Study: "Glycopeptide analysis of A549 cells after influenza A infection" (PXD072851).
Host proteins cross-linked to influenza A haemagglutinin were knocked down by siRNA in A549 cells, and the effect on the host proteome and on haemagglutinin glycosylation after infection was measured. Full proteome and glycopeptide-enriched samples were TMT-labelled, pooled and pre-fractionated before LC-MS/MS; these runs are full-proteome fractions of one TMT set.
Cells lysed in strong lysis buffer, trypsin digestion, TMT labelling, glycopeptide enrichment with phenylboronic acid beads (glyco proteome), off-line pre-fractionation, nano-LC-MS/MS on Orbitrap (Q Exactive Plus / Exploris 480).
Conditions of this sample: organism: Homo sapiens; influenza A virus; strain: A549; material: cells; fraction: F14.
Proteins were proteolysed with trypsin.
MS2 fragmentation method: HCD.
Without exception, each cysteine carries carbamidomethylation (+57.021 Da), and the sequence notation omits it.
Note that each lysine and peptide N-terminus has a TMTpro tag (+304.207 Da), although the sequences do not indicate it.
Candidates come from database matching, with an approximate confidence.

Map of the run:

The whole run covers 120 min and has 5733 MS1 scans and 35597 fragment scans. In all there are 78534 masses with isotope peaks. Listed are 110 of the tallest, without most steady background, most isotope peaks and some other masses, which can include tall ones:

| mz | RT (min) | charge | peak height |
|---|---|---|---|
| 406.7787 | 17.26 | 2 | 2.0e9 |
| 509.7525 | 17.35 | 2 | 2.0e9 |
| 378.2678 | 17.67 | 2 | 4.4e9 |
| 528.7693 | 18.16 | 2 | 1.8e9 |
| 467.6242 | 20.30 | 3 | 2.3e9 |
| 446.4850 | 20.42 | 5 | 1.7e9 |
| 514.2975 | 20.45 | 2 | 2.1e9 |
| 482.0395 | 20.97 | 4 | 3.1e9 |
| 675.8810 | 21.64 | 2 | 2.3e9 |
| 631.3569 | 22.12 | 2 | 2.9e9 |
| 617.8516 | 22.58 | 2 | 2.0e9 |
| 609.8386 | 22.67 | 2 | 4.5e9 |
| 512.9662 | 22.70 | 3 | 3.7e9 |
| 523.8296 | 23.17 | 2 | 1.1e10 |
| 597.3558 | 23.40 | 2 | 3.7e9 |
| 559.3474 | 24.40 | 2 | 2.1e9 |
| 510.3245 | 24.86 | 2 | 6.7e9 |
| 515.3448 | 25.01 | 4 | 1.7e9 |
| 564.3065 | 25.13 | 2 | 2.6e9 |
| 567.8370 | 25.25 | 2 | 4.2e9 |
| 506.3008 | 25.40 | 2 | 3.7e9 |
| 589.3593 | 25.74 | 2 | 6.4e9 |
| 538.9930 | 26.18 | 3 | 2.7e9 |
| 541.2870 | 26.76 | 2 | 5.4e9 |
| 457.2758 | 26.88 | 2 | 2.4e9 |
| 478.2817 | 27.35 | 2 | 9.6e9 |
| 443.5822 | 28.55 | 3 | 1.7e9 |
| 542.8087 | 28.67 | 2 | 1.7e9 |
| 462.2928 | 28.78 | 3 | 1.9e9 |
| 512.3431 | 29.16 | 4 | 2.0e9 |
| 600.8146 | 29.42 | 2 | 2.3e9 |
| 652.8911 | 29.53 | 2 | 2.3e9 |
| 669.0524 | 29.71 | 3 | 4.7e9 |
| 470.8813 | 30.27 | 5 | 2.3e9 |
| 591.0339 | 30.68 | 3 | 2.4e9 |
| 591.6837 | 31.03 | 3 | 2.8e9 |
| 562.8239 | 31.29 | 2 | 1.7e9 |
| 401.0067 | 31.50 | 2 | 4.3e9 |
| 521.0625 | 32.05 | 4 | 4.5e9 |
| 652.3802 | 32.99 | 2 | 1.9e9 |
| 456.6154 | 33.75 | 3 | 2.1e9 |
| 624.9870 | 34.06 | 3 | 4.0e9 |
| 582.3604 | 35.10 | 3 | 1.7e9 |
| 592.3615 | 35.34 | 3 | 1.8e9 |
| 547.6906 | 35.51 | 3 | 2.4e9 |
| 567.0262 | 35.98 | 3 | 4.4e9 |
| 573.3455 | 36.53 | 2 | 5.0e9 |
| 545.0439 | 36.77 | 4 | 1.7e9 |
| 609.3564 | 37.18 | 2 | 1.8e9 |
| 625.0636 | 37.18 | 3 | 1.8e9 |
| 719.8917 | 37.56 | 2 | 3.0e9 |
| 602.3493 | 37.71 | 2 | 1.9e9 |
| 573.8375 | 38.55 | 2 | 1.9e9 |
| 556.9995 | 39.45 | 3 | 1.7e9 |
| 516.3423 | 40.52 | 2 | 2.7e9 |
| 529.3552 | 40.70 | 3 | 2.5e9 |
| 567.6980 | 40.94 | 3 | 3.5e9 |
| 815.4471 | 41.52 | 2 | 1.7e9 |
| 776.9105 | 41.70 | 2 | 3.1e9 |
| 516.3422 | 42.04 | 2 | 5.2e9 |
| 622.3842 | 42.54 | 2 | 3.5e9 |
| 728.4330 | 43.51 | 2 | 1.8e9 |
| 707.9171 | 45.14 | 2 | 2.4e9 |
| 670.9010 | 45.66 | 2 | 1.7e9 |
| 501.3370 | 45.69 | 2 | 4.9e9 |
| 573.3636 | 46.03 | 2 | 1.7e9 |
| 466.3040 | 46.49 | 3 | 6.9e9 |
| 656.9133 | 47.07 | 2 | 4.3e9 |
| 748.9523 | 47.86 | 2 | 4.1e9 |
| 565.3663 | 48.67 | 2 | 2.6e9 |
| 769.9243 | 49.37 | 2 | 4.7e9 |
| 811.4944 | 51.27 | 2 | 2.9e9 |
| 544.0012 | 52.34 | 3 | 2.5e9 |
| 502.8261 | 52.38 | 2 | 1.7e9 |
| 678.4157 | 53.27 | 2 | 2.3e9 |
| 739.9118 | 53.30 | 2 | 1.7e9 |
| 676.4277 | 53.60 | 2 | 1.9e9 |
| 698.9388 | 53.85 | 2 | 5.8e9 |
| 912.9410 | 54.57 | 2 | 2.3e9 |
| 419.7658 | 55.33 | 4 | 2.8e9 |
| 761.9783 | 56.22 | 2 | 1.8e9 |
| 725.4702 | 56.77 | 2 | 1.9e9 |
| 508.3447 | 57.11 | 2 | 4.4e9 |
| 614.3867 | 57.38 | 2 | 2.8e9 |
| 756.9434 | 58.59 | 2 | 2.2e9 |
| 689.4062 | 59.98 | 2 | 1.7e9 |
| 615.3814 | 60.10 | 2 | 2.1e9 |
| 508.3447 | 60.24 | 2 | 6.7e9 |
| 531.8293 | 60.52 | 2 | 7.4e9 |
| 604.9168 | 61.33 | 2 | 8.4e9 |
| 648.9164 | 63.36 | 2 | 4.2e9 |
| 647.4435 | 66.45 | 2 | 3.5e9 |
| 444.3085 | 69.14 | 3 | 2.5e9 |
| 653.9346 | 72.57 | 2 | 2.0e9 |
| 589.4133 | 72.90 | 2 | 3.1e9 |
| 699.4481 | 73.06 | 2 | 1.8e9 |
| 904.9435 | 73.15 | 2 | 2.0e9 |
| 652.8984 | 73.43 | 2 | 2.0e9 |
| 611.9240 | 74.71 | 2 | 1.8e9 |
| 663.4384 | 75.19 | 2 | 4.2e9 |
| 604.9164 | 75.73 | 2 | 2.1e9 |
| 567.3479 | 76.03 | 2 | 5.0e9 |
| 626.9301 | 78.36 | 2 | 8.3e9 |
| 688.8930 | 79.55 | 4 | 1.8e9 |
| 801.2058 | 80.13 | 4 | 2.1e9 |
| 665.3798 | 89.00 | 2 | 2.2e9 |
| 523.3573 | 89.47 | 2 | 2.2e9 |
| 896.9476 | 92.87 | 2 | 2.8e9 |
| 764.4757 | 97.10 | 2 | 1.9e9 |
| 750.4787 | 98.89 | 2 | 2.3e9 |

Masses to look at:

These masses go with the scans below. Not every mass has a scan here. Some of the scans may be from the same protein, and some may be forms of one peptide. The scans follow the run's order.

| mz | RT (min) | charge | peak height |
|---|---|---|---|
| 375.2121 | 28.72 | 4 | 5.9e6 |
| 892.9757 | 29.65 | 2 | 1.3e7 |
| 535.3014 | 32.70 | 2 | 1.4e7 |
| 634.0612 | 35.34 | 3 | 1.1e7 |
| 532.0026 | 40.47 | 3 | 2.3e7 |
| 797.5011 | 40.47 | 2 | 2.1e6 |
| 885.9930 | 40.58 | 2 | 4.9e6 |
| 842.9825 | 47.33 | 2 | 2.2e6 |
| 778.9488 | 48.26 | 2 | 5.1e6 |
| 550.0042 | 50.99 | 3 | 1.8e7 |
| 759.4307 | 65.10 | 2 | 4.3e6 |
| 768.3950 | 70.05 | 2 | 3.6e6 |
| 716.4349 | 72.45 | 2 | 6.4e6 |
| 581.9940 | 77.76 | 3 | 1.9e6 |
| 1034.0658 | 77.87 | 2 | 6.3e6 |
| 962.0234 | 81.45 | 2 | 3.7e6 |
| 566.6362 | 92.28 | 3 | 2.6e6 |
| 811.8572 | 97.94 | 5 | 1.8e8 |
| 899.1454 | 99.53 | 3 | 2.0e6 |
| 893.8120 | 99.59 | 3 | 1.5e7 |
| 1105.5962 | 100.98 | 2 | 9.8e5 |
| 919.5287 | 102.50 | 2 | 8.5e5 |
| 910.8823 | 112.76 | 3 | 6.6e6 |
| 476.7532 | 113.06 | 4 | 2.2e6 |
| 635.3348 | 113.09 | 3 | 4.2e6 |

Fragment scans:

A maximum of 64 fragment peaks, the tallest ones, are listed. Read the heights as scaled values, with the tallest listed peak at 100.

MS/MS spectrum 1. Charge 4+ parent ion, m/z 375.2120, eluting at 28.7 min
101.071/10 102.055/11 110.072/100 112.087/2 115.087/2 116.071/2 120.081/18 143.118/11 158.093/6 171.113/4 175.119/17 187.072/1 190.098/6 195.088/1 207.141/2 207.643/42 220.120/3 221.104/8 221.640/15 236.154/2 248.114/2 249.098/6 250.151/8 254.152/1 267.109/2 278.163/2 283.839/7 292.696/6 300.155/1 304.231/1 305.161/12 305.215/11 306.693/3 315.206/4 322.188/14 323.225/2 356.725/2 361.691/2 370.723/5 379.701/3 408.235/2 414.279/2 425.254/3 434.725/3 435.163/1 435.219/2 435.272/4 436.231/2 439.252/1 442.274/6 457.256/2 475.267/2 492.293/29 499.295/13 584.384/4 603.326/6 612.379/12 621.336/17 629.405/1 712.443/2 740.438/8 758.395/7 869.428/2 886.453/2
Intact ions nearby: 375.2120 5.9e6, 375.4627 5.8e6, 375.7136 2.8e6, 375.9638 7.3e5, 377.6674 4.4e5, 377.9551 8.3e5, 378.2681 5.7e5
Matched peaks: 175.119 y1 +R; 322.188 y2 +F; 435.272 y3 +I; 492.293 y4 +G; 621.336 y5 +E; 758.395 y6 +H; 379.701 y6++; 886.453 y7 +Q; 442.274 b1 +H; 221.640 b1++; 499.295 b2 +G; 250.151 b2++; 612.379 b3 +L; 306.693 b3++; 740.438 b4 +Q; 370.723 b4++; 439.252 b5++ +H; 158.093 y1-NH3; 305.161 y2-NH3; 475.267 y4-NH3; 603.326 y5-H2O; 869.428 y7-NH3; 434.725 y7-H2O++; 435.219 y7-NH3++; 414.279 a1; 584.384 a3; 712.443 a4; 143.118 int(GL-CO); 171.113 int(GL); 187.072 int(EG); 249.098 int(HE-H2O); 267.109 int(HE); 300.155 int(EGI); 436.231 int(GLQH); 101.071 immonium Q; 102.055 immonium E; 110.072 immonium H; 112.087 immonium R-NH3; 120.081 immonium F; 305.215 tag ion
ID: HGLQHEGIFR
How sure: 99%

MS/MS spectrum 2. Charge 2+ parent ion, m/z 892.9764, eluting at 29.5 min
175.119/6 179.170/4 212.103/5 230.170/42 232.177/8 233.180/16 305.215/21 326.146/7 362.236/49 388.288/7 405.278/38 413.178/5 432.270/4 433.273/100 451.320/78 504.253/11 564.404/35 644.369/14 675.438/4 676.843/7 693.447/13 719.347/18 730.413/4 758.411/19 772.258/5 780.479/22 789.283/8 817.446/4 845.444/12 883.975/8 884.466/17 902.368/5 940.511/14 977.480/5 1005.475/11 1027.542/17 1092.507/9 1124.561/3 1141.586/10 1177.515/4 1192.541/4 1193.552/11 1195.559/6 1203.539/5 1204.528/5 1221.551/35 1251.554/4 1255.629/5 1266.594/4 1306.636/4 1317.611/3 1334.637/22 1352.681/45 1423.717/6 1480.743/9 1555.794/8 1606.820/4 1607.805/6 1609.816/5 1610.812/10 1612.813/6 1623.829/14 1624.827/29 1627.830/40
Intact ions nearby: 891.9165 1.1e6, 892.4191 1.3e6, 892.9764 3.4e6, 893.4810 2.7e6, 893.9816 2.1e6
Matched peaks: 451.320 y1 +K; 564.404 y2 +I; 693.447 y3 +E; 780.479 y4 +S; 940.511 y5 +C; 1027.542 y6 +S; 1141.586 y7 +N; 1255.629 y8 +N; 1352.681 y9 +P; 676.843 y9++; 1423.717 y10 +A; 362.236 b1 +G; 433.273 b2 +A; 644.369 b4 +PN; 758.411 b5 +N; 845.444 b6 +S; 1005.475 b7 +C; 1092.507 b8 +S; 1221.551 b9 +E; 1334.637 b10 +I; 675.438 y3-H2O; 1124.561 y7-NH3; 1203.539 b9-H2O; 1204.528 b9-NH3; 1317.611 b10-NH3; 405.278 a2; 730.413 a5; 817.446 a6; 977.480 a7; 1193.552 a9; 1306.636 a10; 883.975 p-H2O++; 884.466 p-NH3++; 212.103 int(PN); 326.146 int(PNN); 413.178 int(PNNS); 305.215 tag ion
ID: GAPNNSCSEIK
How sure: 99%

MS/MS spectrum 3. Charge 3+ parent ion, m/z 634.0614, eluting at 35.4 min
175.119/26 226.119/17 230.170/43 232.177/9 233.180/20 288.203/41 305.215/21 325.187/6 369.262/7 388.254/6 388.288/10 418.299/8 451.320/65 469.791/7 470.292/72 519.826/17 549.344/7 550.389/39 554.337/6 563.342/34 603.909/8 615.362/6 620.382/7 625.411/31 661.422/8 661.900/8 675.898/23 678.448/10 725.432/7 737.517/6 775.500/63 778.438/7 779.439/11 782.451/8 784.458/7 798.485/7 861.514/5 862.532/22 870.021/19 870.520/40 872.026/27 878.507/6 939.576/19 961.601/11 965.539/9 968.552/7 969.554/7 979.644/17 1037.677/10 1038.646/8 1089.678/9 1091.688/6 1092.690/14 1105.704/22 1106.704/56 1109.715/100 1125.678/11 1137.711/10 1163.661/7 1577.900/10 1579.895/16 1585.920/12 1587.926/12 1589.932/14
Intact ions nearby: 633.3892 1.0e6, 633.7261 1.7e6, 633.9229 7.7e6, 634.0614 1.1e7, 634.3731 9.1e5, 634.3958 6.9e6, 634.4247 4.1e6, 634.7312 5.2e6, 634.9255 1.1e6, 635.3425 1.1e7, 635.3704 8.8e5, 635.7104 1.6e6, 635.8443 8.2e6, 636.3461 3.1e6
Matched peaks: 451.320 y1 +K; 550.389 y2 +V; 678.448 y3 +Q; 775.500 y4 +P; 388.254 y4++; 862.532 y5 +S; 961.601 y6 +V; 1163.661 y8 +SD; 737.517 b1 +K; 369.262 b1++; 939.576 b3 +SD; 470.292 b3++; 1038.646 b4 +V; 519.826 b4++; 1125.678 b5 +S; 563.342 b5++; 675.898 b7++ +PQ; 725.432 b8++ +V; 661.422 y3-NH3; 554.337 b5-H2O++; 325.187 int(PQV); 305.215 tag ion
ID: KSDVSPQVK
How sure: 99%

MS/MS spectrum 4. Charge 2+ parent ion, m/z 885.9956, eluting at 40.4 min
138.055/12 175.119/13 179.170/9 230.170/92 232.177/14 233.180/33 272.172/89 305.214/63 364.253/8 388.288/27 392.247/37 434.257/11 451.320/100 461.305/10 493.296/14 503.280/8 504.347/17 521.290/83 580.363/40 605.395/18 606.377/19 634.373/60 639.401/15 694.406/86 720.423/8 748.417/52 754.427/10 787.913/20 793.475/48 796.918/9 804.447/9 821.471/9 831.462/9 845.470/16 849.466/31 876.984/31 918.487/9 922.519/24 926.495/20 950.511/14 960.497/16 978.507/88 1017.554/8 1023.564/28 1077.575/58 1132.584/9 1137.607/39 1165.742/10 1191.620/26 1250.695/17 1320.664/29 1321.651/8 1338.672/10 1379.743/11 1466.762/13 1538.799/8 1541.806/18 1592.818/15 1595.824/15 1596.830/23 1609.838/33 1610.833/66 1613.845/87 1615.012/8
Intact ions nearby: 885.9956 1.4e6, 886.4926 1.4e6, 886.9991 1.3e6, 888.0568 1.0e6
Matched peaks: 451.320 y1 +K; 580.363 y2 +E; 694.406 y3 +N; 793.475 y4 +V; 922.519 y5 +E; 1023.564 y6 +T; 1137.607 y7 +N; 1250.695 y8 +I; 1379.743 y9 +E; 392.247 b1 +S; 521.290 b2 +E; 634.373 b3 +I; 748.417 b4 +N; 849.466 b5 +T; 978.507 b6 +E; 1077.575 b7 +V; 1191.620 b8 +N; 1320.664 b9 +E; 503.280 b2-H2O; 831.462 b5-H2O; 960.497 b6-H2O; 364.253 a1; 493.296 a2; 606.377 a3; 720.423 a4; 821.471 a5; 950.511 a6; 876.984 p-H2O++; 305.214 tag ion
ID: SEINTEVNEK
How sure: 99%

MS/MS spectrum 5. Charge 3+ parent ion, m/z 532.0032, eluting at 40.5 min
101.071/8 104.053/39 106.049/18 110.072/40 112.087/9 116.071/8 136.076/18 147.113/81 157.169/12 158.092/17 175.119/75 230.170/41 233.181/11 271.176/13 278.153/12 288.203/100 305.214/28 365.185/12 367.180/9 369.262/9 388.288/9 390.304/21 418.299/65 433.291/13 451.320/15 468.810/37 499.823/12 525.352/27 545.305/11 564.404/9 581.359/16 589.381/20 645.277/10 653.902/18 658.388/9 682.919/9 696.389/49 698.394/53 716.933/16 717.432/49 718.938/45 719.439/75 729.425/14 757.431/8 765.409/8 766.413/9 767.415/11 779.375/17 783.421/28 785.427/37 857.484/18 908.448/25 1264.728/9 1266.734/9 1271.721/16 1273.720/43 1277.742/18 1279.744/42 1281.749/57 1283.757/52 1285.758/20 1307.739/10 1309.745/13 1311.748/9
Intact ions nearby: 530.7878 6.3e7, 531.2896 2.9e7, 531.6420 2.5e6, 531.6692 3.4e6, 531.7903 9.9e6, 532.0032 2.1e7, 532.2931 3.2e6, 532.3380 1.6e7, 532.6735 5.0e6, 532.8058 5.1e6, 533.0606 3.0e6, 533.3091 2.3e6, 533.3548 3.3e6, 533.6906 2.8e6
Matched peaks: 175.119 y1 +R; 288.203 y2 +L; 545.305 y4 +QE; 658.388 y5 +I; 729.425 y6 +A; 857.484 y7 +Q; 369.262 b1++ +K; 433.291 b2++ +Q; 468.810 b3++ +A; 525.352 b4++ +I; 589.381 b5++ +Q; 653.902 b6++ +E; 158.092 y1-NH3; 271.176 y2-NH3; 101.071 immonium Q; 112.087 immonium R-NH3; 305.214 tag ion
ID: KQAIQELR
How sure: 99%

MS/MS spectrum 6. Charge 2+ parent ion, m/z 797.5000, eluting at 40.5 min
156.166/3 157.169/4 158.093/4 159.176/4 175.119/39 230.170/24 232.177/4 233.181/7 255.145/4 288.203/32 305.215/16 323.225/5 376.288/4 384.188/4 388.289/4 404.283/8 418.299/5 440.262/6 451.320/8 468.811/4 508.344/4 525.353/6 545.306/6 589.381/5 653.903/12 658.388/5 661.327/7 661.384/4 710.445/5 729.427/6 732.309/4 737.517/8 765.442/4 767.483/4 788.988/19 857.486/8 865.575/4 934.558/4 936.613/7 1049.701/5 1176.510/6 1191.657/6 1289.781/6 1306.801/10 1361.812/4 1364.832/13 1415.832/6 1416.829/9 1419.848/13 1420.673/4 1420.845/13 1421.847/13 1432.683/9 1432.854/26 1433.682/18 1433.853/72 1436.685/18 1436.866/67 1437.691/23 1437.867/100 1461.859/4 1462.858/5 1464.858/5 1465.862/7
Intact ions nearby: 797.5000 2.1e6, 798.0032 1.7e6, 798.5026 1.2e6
The same neutral mass as scan 5, at another charge and at about the same time. The peaks in common include that scan's b5++, b6++, y1, y2, y4, y5, y6 and y7.
Matched peaks: 175.119 y1 +R; 288.203 y2 +L; 545.306 y4 +QE; 658.388 y5 +I; 729.427 y6 +A; 857.486 y7 +Q; 737.517 b1 +K; 865.575 b2 +Q; 936.613 b3 +A; 1049.701 b4 +I; 525.353 b4++; 589.381 b5++ +Q; 1306.801 b6 +E; 653.903 b6++; 710.445 b7++ +L; 158.093 y1-NH3; 1289.781 b6-NH3; 788.988 p-NH3++; 305.215 tag ion
ID: KQAIQELR
How sure: 99%

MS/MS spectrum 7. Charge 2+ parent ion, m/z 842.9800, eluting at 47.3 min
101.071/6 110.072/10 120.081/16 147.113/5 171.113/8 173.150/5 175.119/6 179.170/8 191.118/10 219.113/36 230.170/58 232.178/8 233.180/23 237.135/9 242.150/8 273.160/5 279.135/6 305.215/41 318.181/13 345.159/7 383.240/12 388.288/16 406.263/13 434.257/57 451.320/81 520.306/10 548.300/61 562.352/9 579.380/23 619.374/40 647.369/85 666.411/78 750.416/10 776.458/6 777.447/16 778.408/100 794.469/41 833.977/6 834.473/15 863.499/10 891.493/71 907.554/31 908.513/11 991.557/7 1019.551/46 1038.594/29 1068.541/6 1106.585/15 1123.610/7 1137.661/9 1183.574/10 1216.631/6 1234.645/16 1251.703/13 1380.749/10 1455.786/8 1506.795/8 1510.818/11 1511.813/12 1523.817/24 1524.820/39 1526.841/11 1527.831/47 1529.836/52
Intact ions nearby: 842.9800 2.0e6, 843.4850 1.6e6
Matched peaks: 451.320 y1 +K; 579.380 y2 +Q; 666.411 y3 +S; 794.469 y4 +Q; 907.554 y5 +L; 1038.594 y6 +M; 1137.661 y7 +V; 1251.703 y8 +N; 434.257 b1 +E; 548.300 b2 +N; 647.369 b3 +V; 778.408 b4 +M; 891.493 b5 +L; 1019.551 b6 +Q; 1106.585 b7 +S; 1234.645 b8 +Q; 562.352 y2-NH3; 776.458 y4-H2O; 777.447 y4-NH3; 1216.631 b8-H2O; 406.263 a1; 520.306 a2; 619.374 a3; 750.416 a4; 863.499 a5; 991.557 a6; 833.977 p-H2O++; 834.473 p-NH3++; 242.150 int(LQ); 345.159 int(NVM); 101.071 immonium Q; 305.215 tag ion
ID: ENVMLQSQK
How sure: 99%

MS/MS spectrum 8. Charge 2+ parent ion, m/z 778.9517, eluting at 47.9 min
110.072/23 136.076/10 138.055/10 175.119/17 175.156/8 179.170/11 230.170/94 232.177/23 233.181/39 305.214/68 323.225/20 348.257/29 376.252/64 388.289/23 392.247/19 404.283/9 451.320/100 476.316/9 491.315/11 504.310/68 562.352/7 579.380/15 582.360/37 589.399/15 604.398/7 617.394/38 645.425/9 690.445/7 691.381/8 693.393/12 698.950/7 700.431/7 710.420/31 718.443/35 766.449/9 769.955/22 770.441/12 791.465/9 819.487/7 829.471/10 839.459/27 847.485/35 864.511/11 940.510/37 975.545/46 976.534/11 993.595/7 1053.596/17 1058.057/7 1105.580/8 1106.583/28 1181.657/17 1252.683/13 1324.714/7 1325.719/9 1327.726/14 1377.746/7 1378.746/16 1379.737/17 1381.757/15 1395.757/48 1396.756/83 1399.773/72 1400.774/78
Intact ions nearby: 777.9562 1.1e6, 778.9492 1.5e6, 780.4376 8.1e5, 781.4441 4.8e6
Matched peaks: 451.320 y1 +K; 582.360 y2 +M; 710.420 y3 +Q; 839.459 y4 +E; 940.510 y5 +T; 1053.596 y6 +L; 1181.657 y7 +Q; 376.252 b1 +A; 504.310 b2 +Q; 617.394 b3 +L; 718.443 b4 +T; 847.485 b5 +E; 975.545 b6 +Q; 1106.583 b7 +M; 693.393 y3-NH3; 700.431 b4-H2O; 829.471 b5-H2O; 348.257 a1; 476.316 a2; 589.399 a3; 690.445 a4; 819.487 a5; 770.441 p-NH3++; 305.214 tag ion
ID: AQLTEQMK
How sure: 99%

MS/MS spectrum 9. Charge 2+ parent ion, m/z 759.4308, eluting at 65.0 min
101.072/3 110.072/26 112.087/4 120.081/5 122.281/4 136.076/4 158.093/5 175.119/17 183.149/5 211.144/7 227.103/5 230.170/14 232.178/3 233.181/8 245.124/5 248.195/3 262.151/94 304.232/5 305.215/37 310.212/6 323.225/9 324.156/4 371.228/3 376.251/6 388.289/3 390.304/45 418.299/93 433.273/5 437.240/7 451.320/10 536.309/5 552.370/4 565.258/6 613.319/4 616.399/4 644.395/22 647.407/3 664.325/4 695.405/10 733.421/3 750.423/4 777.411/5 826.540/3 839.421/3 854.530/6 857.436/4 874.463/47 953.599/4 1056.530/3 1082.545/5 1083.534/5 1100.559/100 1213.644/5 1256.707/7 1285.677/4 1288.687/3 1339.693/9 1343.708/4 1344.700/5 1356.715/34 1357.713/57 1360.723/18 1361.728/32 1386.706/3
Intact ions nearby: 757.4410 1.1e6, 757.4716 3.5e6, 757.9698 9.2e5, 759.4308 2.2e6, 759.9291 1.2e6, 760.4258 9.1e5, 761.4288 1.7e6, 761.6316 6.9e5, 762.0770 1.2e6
Matched peaks: 175.119 y1 +R; 262.151 y2 +S; 565.258 y5 +STD; 664.325 y6 +V; 777.411 y7 +L; 874.463 y8 +P; 1100.559 y10 +PE; 418.299 b1 +I; 644.395 b3 +PE; 854.530 b5 +PL; 953.599 b6 +V; 1256.707 b9 +STD; 158.093 y1-NH3; 245.124 y2-NH3; 324.156 y6-NH3++; 857.436 y8-NH3; 1082.545 y10-H2O; 1083.534 y10-NH3; 390.304 a1; 616.399 a3; 826.540 a5; 750.423 p-H2O++; 183.149 int(PL-CO); 211.144 int(PL); 227.103 int(PE); 310.212 int(PLV); 437.240 int(PEPL); 536.309 int(PEPLV); 613.319 int(PLVSTD); 112.087 immonium R-NH3; 305.215 tag ion
ID: IPEPLVSTDSR
How sure: 50%
Could also be: LPEPIVSTDSR (50%)

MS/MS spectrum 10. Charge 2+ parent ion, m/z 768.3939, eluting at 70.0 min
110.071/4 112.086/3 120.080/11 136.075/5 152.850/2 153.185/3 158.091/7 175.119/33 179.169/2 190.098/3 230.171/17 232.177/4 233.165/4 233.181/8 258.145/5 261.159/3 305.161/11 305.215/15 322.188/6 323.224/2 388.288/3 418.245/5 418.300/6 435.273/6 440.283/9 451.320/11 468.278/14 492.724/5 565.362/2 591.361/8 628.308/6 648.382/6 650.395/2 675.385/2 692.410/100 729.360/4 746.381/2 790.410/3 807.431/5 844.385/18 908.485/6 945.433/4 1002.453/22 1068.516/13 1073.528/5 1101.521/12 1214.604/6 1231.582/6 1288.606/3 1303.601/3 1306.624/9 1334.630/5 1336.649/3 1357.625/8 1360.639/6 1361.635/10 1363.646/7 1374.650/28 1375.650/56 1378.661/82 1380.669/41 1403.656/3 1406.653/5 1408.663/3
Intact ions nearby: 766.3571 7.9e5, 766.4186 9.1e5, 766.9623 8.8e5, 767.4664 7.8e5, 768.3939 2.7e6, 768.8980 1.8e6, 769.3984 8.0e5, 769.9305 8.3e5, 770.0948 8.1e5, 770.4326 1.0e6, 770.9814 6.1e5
Matched peaks: 175.119 y1 +R; 322.188 y2 +F; 435.273 y3 +L; 591.361 y5 +GV; 692.410 y6 +T; 807.431 y7 +D; 908.485 y8 +T; 1068.516 y9 +C; 468.278 b1 +Y; 628.308 b2 +C; 729.360 b3 +T; 844.385 b4 +D; 945.433 b5 +T; 1002.453 b6 +G; 1101.521 b7 +V; 1214.604 b8 +L; 158.091 y1-NH3; 305.161 y2-NH3; 418.245 y3-NH3; 675.385 y6-NH3; 790.410 y7-NH3; 440.283 a1; 1073.528 a7; 233.165 int(LF-CO); 258.145 int(TGV); 261.159 int(LF); 112.086 immonium R-NH3; 120.080 immonium F; 136.075 immonium Y; 305.215 tag ion
ID: YCTDTGVLFR
How sure: 99%

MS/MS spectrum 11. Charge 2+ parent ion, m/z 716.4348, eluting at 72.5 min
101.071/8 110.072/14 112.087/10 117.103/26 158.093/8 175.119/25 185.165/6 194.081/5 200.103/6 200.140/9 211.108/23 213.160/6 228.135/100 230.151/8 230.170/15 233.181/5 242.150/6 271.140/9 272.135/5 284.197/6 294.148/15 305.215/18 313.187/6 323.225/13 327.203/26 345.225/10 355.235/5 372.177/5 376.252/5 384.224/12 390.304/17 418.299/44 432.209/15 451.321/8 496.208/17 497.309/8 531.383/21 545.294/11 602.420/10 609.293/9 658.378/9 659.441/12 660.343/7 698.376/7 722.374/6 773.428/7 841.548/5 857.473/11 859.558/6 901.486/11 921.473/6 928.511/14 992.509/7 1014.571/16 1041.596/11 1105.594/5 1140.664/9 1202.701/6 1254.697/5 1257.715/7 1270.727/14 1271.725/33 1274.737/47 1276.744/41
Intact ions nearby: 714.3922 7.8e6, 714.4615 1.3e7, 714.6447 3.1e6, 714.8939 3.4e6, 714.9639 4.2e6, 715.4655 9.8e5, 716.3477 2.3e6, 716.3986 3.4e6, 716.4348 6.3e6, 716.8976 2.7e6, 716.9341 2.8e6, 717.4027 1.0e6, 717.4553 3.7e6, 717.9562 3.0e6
Matched peaks: 175.119 y1 +R; 660.343 y6; 773.428 y7 +L; 901.486 y8 +Q; 1014.571 y9 +I; 418.299 b1 +L; 531.383 b2 +I; 659.441 b3 +Q; 859.558 b5 +LS; 158.093 y1-NH3; 272.135 y2-NH3; 841.548 b5-H2O; 390.304 a1; 355.235 int(IQL); 101.071 immonium Q; 112.087 immonium R-NH3; 305.215 tag ion
ID: LIQLSVANNR
How sure: 99%

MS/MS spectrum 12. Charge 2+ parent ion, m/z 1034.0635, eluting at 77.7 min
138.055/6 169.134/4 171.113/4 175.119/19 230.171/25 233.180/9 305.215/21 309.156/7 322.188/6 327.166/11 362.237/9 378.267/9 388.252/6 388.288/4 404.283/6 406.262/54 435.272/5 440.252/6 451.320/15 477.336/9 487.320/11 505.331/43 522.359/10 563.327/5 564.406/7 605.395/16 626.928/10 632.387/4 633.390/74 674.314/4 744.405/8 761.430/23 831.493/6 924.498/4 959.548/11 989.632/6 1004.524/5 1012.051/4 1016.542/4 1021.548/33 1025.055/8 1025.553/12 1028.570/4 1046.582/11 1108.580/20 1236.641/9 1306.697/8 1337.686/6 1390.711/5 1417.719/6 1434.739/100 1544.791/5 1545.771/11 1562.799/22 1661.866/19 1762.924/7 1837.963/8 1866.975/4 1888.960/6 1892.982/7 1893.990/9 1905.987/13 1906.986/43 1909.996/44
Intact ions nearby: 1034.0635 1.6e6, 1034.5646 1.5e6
Matched peaks: 175.119 y1 +R; 322.188 y2 +F; 435.272 y3 +L; 563.327 y4 +Q; 761.430 y6 +PT; 924.498 y7 +Y; 1021.548 y8 +P; 1108.580 y9 +S; 1236.641 y10 +Q; 1337.686 y11 +T; 1434.739 y12 +P; 1562.799 y13 +Q; 1661.866 y14 +V; 406.262 b1 +T; 505.331 b2 +V; 633.390 b3 +Q; 831.493 b5 +PT; 959.548 b6 +Q; 1046.582 b7 +S; 1306.697 b9 +PY; 744.405 y6-NH3; 1004.524 y8-NH3; 1417.719 y12-NH3; 1544.791 y13-H2O; 1545.771 y13-NH3; 487.320 b2-H2O; 1028.570 b7-H2O; 378.267 a1; 477.336 a2; 605.395 a3; 1025.055 p-H2O++; 1025.553 p-NH3++; 309.156 int(QPT-H2O); 327.166 int(QPT); 440.252 int(PTQL); 674.314 int(PTQSPY); 305.215 tag ion
ID: TVQPTQSPYPTQLFR
How sure: 99%

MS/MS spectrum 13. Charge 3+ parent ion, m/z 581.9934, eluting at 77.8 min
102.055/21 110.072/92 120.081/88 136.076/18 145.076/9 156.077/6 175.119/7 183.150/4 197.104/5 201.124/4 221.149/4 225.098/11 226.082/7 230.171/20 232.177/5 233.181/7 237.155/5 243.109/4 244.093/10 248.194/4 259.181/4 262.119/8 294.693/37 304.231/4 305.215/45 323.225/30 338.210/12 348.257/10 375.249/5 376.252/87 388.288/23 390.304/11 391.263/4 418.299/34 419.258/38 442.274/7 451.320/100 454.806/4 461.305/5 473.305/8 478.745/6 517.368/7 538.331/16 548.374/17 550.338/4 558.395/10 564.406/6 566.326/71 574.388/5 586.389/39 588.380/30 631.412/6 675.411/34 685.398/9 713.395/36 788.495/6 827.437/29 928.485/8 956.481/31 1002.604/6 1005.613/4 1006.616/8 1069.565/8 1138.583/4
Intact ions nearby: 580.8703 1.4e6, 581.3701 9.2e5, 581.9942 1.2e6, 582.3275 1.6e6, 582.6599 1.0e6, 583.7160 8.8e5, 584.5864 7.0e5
Matched peaks: 451.320 y1 +K; 588.380 y2 +H; 294.693 y2++; 675.411 y3 +S; 338.210 y3++; 788.495 y4 +L; 419.258 b1 +N; 566.326 b2 +F; 713.395 b3 +F; 827.437 b4 +N; 956.481 b5 +E; 1069.565 b6 +L; 1138.583 b7-H2O; 391.263 a1; 538.331 a2; 685.398 a3; 928.485 a5; 197.104 int(SH-CO); 201.124 int(LS); 225.098 int(SH); 226.082 int(NE-H2O); 244.093 int(NE); 262.119 int(FN); 102.055 immonium E; 110.072 immonium H; 120.081 immonium F; 305.215 tag ion
ID: NFFNELSHK
How sure: 99%

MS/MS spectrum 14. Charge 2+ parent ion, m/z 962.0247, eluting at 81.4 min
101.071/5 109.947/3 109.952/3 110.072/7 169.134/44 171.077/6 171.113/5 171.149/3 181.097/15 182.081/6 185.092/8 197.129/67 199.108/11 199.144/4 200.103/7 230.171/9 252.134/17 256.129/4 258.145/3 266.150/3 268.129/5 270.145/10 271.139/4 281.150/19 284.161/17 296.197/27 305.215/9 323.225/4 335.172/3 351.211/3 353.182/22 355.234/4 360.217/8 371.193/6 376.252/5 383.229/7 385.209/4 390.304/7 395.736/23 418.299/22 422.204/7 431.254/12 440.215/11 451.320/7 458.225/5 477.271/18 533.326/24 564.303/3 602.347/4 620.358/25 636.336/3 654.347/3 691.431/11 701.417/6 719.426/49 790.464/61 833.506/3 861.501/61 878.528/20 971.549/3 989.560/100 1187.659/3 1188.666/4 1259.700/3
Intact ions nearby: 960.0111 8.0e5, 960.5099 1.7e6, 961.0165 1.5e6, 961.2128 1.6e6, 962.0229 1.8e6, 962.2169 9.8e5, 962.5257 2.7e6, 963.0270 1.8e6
Matched peaks: 182.081 y1 +Y; 281.150 y2 +V; 477.271 y4 +PV; 564.303 y5 +S; 418.299 b1 +I; 533.326 b2 +D; 620.358 b3 +S; 719.426 b4 +V; 790.464 b5 +A; 861.501 b6 +A; 989.560 b7 +Q; 1187.659 b9 +PT; 602.347 b3-H2O; 701.417 b4-H2O; 971.549 b7-H2O; 390.304 a1; 691.431 a4; 833.506 a6; 169.134 int(PV-CO); 171.113 int(VA); 171.149 int(VV-CO); 181.097 int(PT-H2O); 185.092 int(SP); 197.129 int(PV); 199.108 int(PT); 199.144 int(VV); 200.103 int(AQ); 252.134 int(PTA-H2O); 258.145 int(SVA); 266.150 int(SPV-H2O); 270.145 int(PTA); 271.139 int(AAQ); 284.161 int(SPV); 296.197 int(PVV); 371.193 int(PTAT); 383.229 int(SPVV); 385.209 int(TSPV); 458.225 int(PTATS); 101.071 immonium Q; 305.215 tag ion; 1188.666 b9 iso1
ID: IDSVAAQPTATSPVVY
How sure: 99%

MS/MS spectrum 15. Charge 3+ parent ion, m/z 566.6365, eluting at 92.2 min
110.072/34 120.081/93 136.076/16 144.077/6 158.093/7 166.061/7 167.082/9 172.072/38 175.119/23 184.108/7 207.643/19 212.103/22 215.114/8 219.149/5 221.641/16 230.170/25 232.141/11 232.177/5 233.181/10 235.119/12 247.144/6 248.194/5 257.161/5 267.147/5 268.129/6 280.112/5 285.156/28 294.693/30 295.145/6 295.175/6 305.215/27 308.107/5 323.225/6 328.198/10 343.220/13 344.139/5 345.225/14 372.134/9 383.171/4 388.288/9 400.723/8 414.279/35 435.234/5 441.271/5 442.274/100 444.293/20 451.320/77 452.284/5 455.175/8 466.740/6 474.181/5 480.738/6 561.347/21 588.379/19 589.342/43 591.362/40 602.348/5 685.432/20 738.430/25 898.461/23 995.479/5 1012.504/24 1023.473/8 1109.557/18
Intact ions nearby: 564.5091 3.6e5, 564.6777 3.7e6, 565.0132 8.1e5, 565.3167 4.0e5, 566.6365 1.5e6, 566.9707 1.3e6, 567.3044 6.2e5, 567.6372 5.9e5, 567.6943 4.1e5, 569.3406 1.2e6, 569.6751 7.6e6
Matched peaks: 175.119 y1 +R; 232.141 y2 +G; 345.225 y3 +L; 444.293 y4 +V; 591.362 y5 +F; 738.430 y6 +F; 898.461 y7 +C; 1012.504 y8 +N; 1109.557 y9 +P; 442.274 b1 +H; 221.641 b1++; 589.342 b2 +F; 295.175 b2++; 400.723 b4++ +PN; 480.738 b5++ +C; 158.093 y1-NH3; 215.114 y2-NH3; 328.198 y3-NH3; 995.479 y8-NH3; 414.279 a1; 561.347 a2; 184.108 int(PN-CO); 212.103 int(PN); 219.149 int(FV-CO); 247.144 int(FV); 267.147 int(FF-CO); 280.112 int(CF-CO); 295.145 int(FF); 308.107 int(CF); 372.134 int(PNC); 455.175 int(CFF); 110.072 immonium H; 120.081 immonium F; 305.215 tag ion
ID: HFPNCFFVLGR
How sure: 99%

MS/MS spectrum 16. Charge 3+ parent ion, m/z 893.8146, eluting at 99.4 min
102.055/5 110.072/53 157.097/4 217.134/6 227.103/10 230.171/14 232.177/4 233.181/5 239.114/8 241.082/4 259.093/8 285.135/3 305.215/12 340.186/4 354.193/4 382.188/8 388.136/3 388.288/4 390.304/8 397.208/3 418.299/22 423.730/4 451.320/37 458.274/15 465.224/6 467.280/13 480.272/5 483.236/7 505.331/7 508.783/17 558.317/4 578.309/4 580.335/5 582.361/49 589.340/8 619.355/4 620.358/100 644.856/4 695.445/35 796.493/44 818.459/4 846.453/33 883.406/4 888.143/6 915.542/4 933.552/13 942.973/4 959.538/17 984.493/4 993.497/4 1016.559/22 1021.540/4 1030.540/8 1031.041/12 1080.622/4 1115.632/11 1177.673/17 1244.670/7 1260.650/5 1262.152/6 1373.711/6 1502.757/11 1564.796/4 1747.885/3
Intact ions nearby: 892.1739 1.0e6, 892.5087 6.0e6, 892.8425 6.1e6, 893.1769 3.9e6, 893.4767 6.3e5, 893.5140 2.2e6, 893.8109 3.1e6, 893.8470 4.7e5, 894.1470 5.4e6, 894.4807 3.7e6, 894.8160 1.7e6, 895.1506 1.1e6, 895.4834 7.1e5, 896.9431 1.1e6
Matched peaks: 451.320 y1 +K; 582.361 y2 +M; 695.445 y3 +I; 796.493 y4 +T; 933.552 y5 +H; 467.280 y5++; 1080.622 y6 +F; 1177.673 y7 +P; 589.340 y7++; 1564.796 y10 +EEE; 1030.540 y15++; 418.299 b1 +L; 505.331 b2 +S; 620.358 b3 +D; 846.453 b5 +PE; 959.538 b6 +L; 1016.559 b7 +G; 1115.632 b8 +V; 1244.670 b9 +E; 1373.711 b10 +E; 1502.757 b11 +E; 915.542 y5-H2O; 458.274 y5-H2O++; 580.335 y7-H2O++; 644.856 y8-H2O++; 1021.540 y15-H2O++; 390.304 a1; 818.459 a5; 888.143 p-NH3+++; 157.097 int(GV); 227.103 int(PE); 239.114 int(HT); 241.082 int(EE-H2O); 259.093 int(EE); 285.135 int(FH); 340.186 int(PEL); 382.188 int(PFH); 388.136 int(EEE); 397.208 int(PELG); 483.236 int(PFHT); 102.055 immonium E; 110.072 immonium H; 305.215 tag ion; 1031.041 y15++ iso1
ID: LSDPELGVEEEPFHTIMK
How sure: 99%

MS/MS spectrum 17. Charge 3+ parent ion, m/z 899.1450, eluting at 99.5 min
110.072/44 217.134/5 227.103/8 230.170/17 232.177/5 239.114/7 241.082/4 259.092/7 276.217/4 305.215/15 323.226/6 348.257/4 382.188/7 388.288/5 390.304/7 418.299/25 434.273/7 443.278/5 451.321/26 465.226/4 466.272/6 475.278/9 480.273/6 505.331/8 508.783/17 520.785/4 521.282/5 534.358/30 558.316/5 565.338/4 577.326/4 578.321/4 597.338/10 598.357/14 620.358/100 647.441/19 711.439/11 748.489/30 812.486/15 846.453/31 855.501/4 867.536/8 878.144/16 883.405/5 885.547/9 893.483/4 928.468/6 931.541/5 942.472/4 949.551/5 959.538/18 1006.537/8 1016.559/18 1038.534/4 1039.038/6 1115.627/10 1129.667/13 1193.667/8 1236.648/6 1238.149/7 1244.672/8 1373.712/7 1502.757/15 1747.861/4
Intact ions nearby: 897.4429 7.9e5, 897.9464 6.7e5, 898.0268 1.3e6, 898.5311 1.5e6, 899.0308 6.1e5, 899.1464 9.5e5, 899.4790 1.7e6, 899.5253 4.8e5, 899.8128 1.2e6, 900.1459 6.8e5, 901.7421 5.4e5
Against scan 16, this peptide measures about 15.99 Da heavier. Shared peaks include that scan's b5, b6, b7, b8, b9, b10, b11 and y1. Moved by the same mass, divided by the ion's charge: that scan's y2 to 598.357, y3 to 711.439, y4 to 812.486, y5 to 949.551, y5++ to 475.278.
Matched peaks: 451.321 y1 +K; 598.357 y2 +M(+15.99); 711.439 y3 +I; 812.486 y4 +T; 949.551 y5 +H; 475.278 y5++; 1193.667 y7 +PF; 597.338 y7++; 1038.534 y15++; 418.299 b1 +L; 505.331 b2 +S; 620.358 b3 +D; 846.453 b5 +PE; 959.538 b6 +L; 1016.559 b7 +G; 1115.627 b8 +V; 1244.672 b9 +E; 1373.712 b10 +E; 1502.757 b11 +E; 942.472 b14++ +PFH; 534.358 y2-CH4SO; 647.441 y3-CH4SO; 748.489 y4-CH4SO; 885.547 y5-CH4SO; 931.541 y5-H2O; 443.278 y5-CH4SO++; 466.272 y5-H2O++; 1129.667 y7-CH4SO; 565.338 y7-CH4SO++; 1006.537 y15-CH4SO++; 390.304 a1; 227.103 int(PE); 239.114 int(HT); 241.082 int(EE-H2O); 259.092 int(EE); 382.188 int(PFH); 110.072 immonium H; 305.215 tag ion; 1039.038 y15++ iso1
ID: LSDPELGVEEEPFHTIM(+15.99)K
How sure: 99%

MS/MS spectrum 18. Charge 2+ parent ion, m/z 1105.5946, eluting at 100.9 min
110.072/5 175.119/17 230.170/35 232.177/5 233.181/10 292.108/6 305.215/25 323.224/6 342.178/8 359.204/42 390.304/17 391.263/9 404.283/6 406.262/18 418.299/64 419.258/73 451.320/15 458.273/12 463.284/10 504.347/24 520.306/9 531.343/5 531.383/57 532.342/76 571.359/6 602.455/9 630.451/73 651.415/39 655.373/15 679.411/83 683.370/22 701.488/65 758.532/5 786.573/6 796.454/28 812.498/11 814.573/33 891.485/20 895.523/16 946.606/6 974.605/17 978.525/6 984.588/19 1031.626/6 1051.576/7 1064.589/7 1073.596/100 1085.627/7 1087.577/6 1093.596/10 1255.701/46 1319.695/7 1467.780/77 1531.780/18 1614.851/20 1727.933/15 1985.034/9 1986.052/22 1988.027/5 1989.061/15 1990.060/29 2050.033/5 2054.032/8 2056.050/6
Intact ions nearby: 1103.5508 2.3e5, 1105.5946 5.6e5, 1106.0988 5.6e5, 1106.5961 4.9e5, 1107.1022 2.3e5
Matched peaks: 175.119 y1 +R; 359.204 y3 +PS; 458.273 y4 +V; 571.359 y5 +L; 812.498 y7 +QL; 984.588 y9 +AT; 1085.627 y10 +T; 1319.695 y12 +SM(+15.99); 1531.780 y14 +PD; 419.258 b1 +N; 532.342 b2 +L; 679.411 b3 +F; 891.485 b5 +PD; 978.525 b6 +S; 342.178 y3-NH3; 1255.701 y12-CH4SO; 1467.780 y14-CH4SO; 1614.851 y15-CH4SO; 1727.933 y16-CH4SO; 391.263 a1; 504.347 a2; 651.415 a3; 1073.596 p-CH4SO++; 305.215 tag ion
ID: NLFPDSM(+15.99)TATQLLVPSR
How sure: 99%

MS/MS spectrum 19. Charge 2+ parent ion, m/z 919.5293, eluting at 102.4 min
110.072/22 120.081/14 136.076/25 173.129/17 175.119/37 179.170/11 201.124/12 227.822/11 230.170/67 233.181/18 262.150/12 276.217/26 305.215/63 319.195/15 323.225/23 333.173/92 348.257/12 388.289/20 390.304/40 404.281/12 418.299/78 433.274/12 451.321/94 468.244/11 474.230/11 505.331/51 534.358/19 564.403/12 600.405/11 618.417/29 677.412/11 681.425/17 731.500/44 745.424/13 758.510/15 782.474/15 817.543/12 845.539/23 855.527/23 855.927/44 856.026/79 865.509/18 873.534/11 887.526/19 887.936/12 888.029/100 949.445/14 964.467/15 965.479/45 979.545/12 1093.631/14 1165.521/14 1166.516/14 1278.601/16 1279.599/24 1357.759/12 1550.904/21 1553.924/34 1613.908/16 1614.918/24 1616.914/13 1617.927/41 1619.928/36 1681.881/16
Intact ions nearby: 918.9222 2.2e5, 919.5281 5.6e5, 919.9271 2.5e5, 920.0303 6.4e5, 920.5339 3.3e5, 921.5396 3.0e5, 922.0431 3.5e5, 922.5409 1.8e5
Matched peaks: 451.321 y1 +K; 745.424 y3 +FM(+15.99); 418.299 b1 +L; 505.331 b2 +S; 618.417 b3 +L; 731.500 b4 +L; 845.539 b5 +N; 1093.631 b7 +M(+15.99)T; 534.358 y2-CH4SO; 681.425 y3-CH4SO; 782.474 y4-CH4SO; 600.405 b3-H2O; 390.304 a1; 817.543 a5; 887.526 p-CH4SO++; 120.081 immonium F; 305.215 tag ion
ID: LSLLNM(+15.99)TFM(+15.99)K
How sure: 99%

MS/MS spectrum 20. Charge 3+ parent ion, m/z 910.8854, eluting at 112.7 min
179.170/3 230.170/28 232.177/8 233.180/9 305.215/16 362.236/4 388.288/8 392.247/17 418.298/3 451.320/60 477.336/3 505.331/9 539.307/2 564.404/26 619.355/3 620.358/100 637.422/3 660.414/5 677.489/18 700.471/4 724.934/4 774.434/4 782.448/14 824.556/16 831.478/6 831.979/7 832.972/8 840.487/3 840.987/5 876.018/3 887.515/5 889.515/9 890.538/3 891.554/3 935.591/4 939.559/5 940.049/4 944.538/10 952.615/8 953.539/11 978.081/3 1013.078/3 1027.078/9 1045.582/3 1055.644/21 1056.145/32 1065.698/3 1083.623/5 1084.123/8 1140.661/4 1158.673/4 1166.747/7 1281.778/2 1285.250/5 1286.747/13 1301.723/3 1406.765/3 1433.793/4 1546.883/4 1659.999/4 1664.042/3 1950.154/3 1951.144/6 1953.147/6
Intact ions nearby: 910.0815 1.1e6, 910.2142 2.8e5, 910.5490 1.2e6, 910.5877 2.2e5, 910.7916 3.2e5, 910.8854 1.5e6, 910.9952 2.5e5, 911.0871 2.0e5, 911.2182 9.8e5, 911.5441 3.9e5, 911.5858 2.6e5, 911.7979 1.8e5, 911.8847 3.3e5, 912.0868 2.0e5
Matched peaks: 451.320 y1 +K; 564.404 y2 +I; 677.489 y3 +L; 824.556 y4 +F; 952.615 y5 +Q; 1065.698 y6 +L; 1166.747 y7 +T; 1281.778 y8 +D; 1055.644 y13++; 392.247 b1 +S; 505.331 b2 +I; 620.358 b3 +D; 774.434 b5 +PG; 887.515 b6 +L; 660.414 b7++ +K; 724.934 b8++ +E; 782.448 b9++ +D; 832.972 b10++ +T; 889.515 b11++ +L; 953.539 b12++ +Q; 1027.078 b13++ +F; 1083.623 b14++ +L; 935.591 y5-NH3; 944.538 b12-H2O++; 477.336 a2; 700.471 int(PGLK); 305.215 tag ion; 1056.145 y13++ iso1; 1084.123 b14++ iso1
ID: SIDPGLKEDTLQFLIK selected as M+1
How sure: 99%

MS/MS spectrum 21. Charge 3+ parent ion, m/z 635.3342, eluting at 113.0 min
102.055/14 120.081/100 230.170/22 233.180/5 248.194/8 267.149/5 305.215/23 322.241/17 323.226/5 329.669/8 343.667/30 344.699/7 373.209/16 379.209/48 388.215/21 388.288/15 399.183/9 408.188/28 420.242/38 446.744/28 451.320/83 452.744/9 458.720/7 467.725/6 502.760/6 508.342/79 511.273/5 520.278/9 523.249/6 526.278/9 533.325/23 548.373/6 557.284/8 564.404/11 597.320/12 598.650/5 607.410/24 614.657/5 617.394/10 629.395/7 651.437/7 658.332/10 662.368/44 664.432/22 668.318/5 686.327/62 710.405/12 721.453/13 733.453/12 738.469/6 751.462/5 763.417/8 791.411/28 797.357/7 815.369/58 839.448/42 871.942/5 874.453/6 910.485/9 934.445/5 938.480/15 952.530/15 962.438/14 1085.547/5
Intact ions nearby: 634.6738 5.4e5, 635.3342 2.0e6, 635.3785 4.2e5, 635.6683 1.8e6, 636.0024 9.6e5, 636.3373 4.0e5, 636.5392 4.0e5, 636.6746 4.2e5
Matched peaks: no assignments
ID: unknown

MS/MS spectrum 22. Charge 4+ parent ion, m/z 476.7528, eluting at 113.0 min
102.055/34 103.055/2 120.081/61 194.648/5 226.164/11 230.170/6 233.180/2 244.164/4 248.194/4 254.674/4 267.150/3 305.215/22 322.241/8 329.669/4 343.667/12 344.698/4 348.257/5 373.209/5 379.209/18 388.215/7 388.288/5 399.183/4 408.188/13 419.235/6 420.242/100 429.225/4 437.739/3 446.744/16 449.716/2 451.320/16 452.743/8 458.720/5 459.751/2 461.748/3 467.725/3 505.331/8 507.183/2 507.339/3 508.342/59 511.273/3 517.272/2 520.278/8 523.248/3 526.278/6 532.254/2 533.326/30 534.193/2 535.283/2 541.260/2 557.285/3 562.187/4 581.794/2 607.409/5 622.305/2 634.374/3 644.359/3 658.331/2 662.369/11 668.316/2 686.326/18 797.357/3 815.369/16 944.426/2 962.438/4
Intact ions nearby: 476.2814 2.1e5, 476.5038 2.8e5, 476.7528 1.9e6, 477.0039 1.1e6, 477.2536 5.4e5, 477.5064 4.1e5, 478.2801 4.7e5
Matched peaks: 451.320 y1 +K; 226.164 y1++; 508.342 y2 +G; 254.674 y2++; 607.409 y3 +V; 420.242 b1 +D; 533.326 b2 +L; 686.326 b3 +E(+23.96); 815.369 b4 +E; 962.438 b5 +F; 668.316 b3-H2O; 797.357 b4-H2O; 944.426 b5-H2O; 505.331 a2; 658.331 a3; 102.055 immonium E; 120.081 immonium F; 305.215 tag ion
ID: DLEEFFSTVGK, carrying an aluminium ion in place of three protons (+23.958 Da) at an undetermined site
How sure: 90%

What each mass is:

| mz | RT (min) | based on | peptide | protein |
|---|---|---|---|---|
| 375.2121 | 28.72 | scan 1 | HGLQHEGIFR | SRGAP2 |
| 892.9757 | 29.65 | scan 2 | GAPNNSCSEIK | UBE3A |
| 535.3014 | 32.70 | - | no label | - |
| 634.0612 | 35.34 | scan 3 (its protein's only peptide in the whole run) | KSDVSPQVK | MAP7D2 (rests on one peptide) |
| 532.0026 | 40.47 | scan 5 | KQAIQELR | MRPL38 |
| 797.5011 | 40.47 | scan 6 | KQAIQELR | MRPL38 |
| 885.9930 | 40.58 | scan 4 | SEINTEVNEK | CEP97 |
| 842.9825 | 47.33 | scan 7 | ENVMLQSQK | ELF1 |
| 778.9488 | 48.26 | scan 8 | AQLTEQMK | SRGAP2 (or a close relative) |
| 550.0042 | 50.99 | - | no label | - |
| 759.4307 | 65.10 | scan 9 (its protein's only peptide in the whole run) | IPEPLVSTDSR (I or L uncertain) | TLL2 (or a close relative) (rests on one peptide) |
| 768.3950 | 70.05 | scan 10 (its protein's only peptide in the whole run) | YCTDTGVLFR | PEPD (rests on one peptide) |
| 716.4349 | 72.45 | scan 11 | LIQLSVANNR | CEP97 |
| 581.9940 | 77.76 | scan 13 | NFFNELSHK | NCAPD2 |
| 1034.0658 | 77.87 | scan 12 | TVQPTQSPYPTQLFR | ELF1 |
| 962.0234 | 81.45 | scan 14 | IDSVAAQPTATSPVVY | NUP153 |
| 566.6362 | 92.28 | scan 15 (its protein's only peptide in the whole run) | HFPNCFFVLGR | XIAP (rests on one peptide) |
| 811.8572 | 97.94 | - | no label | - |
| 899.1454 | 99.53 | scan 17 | LSDPELGVEEEPFHTIM(+15.99)K | NCAPD2 |
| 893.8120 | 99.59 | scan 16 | LSDPELGVEEEPFHTIMK | NCAPD2 |
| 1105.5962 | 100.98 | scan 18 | NLFPDSM(+15.99)TATQLLVPSR | RBM39 |
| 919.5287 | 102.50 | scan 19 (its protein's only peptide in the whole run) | LSLLNM(+15.99)TFM(+15.99)K | FBXO28 (rests on one peptide) |
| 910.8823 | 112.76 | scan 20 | SIDPGLKEDTLQFLIK selected as M+1 | NCAPD2 |
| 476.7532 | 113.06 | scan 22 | DLEEFFSTVGK with an aluminium ion in place of three protons (+23.958 Da); the site is not settled | RBM39 |
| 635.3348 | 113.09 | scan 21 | no label | - |

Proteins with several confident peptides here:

- Scans 1 and 8: 2 peptides of SLIT-ROBO Rho GTPase-activating protein 2 (SRGAP2, O75044). These scans cover residues 26-33 and 518-527 of its 1071 residues. 1 of the peptides could also come from a close relative.
- Scans 4 and 11: 2 peptides of Centrosomal protein of 97 kDa (CEP97, Q8IW35). These scans cover residues 60-69 and 469-478 of its 865 residues.
- Scans 7 and 12: 2 peptides of ETS-related transcription factor Elf-1 (ELF1, P32519). These scans cover residues 370-384 and 482-490 of its 619 residues.
- Scans 13, 16, 17 and 20: 3 peptides of Condensin complex subunit 1 (NCAPD2, Q15021). These scans cover residues 72-87, 1151-1159 and 1174-1191 of its 1401 residues.
- Scans 18 and 22: 2 peptides of RNA-binding protein 39 (RBM39, Q14498). These scans cover residues 168-178 and 513-529 of its 530 residues.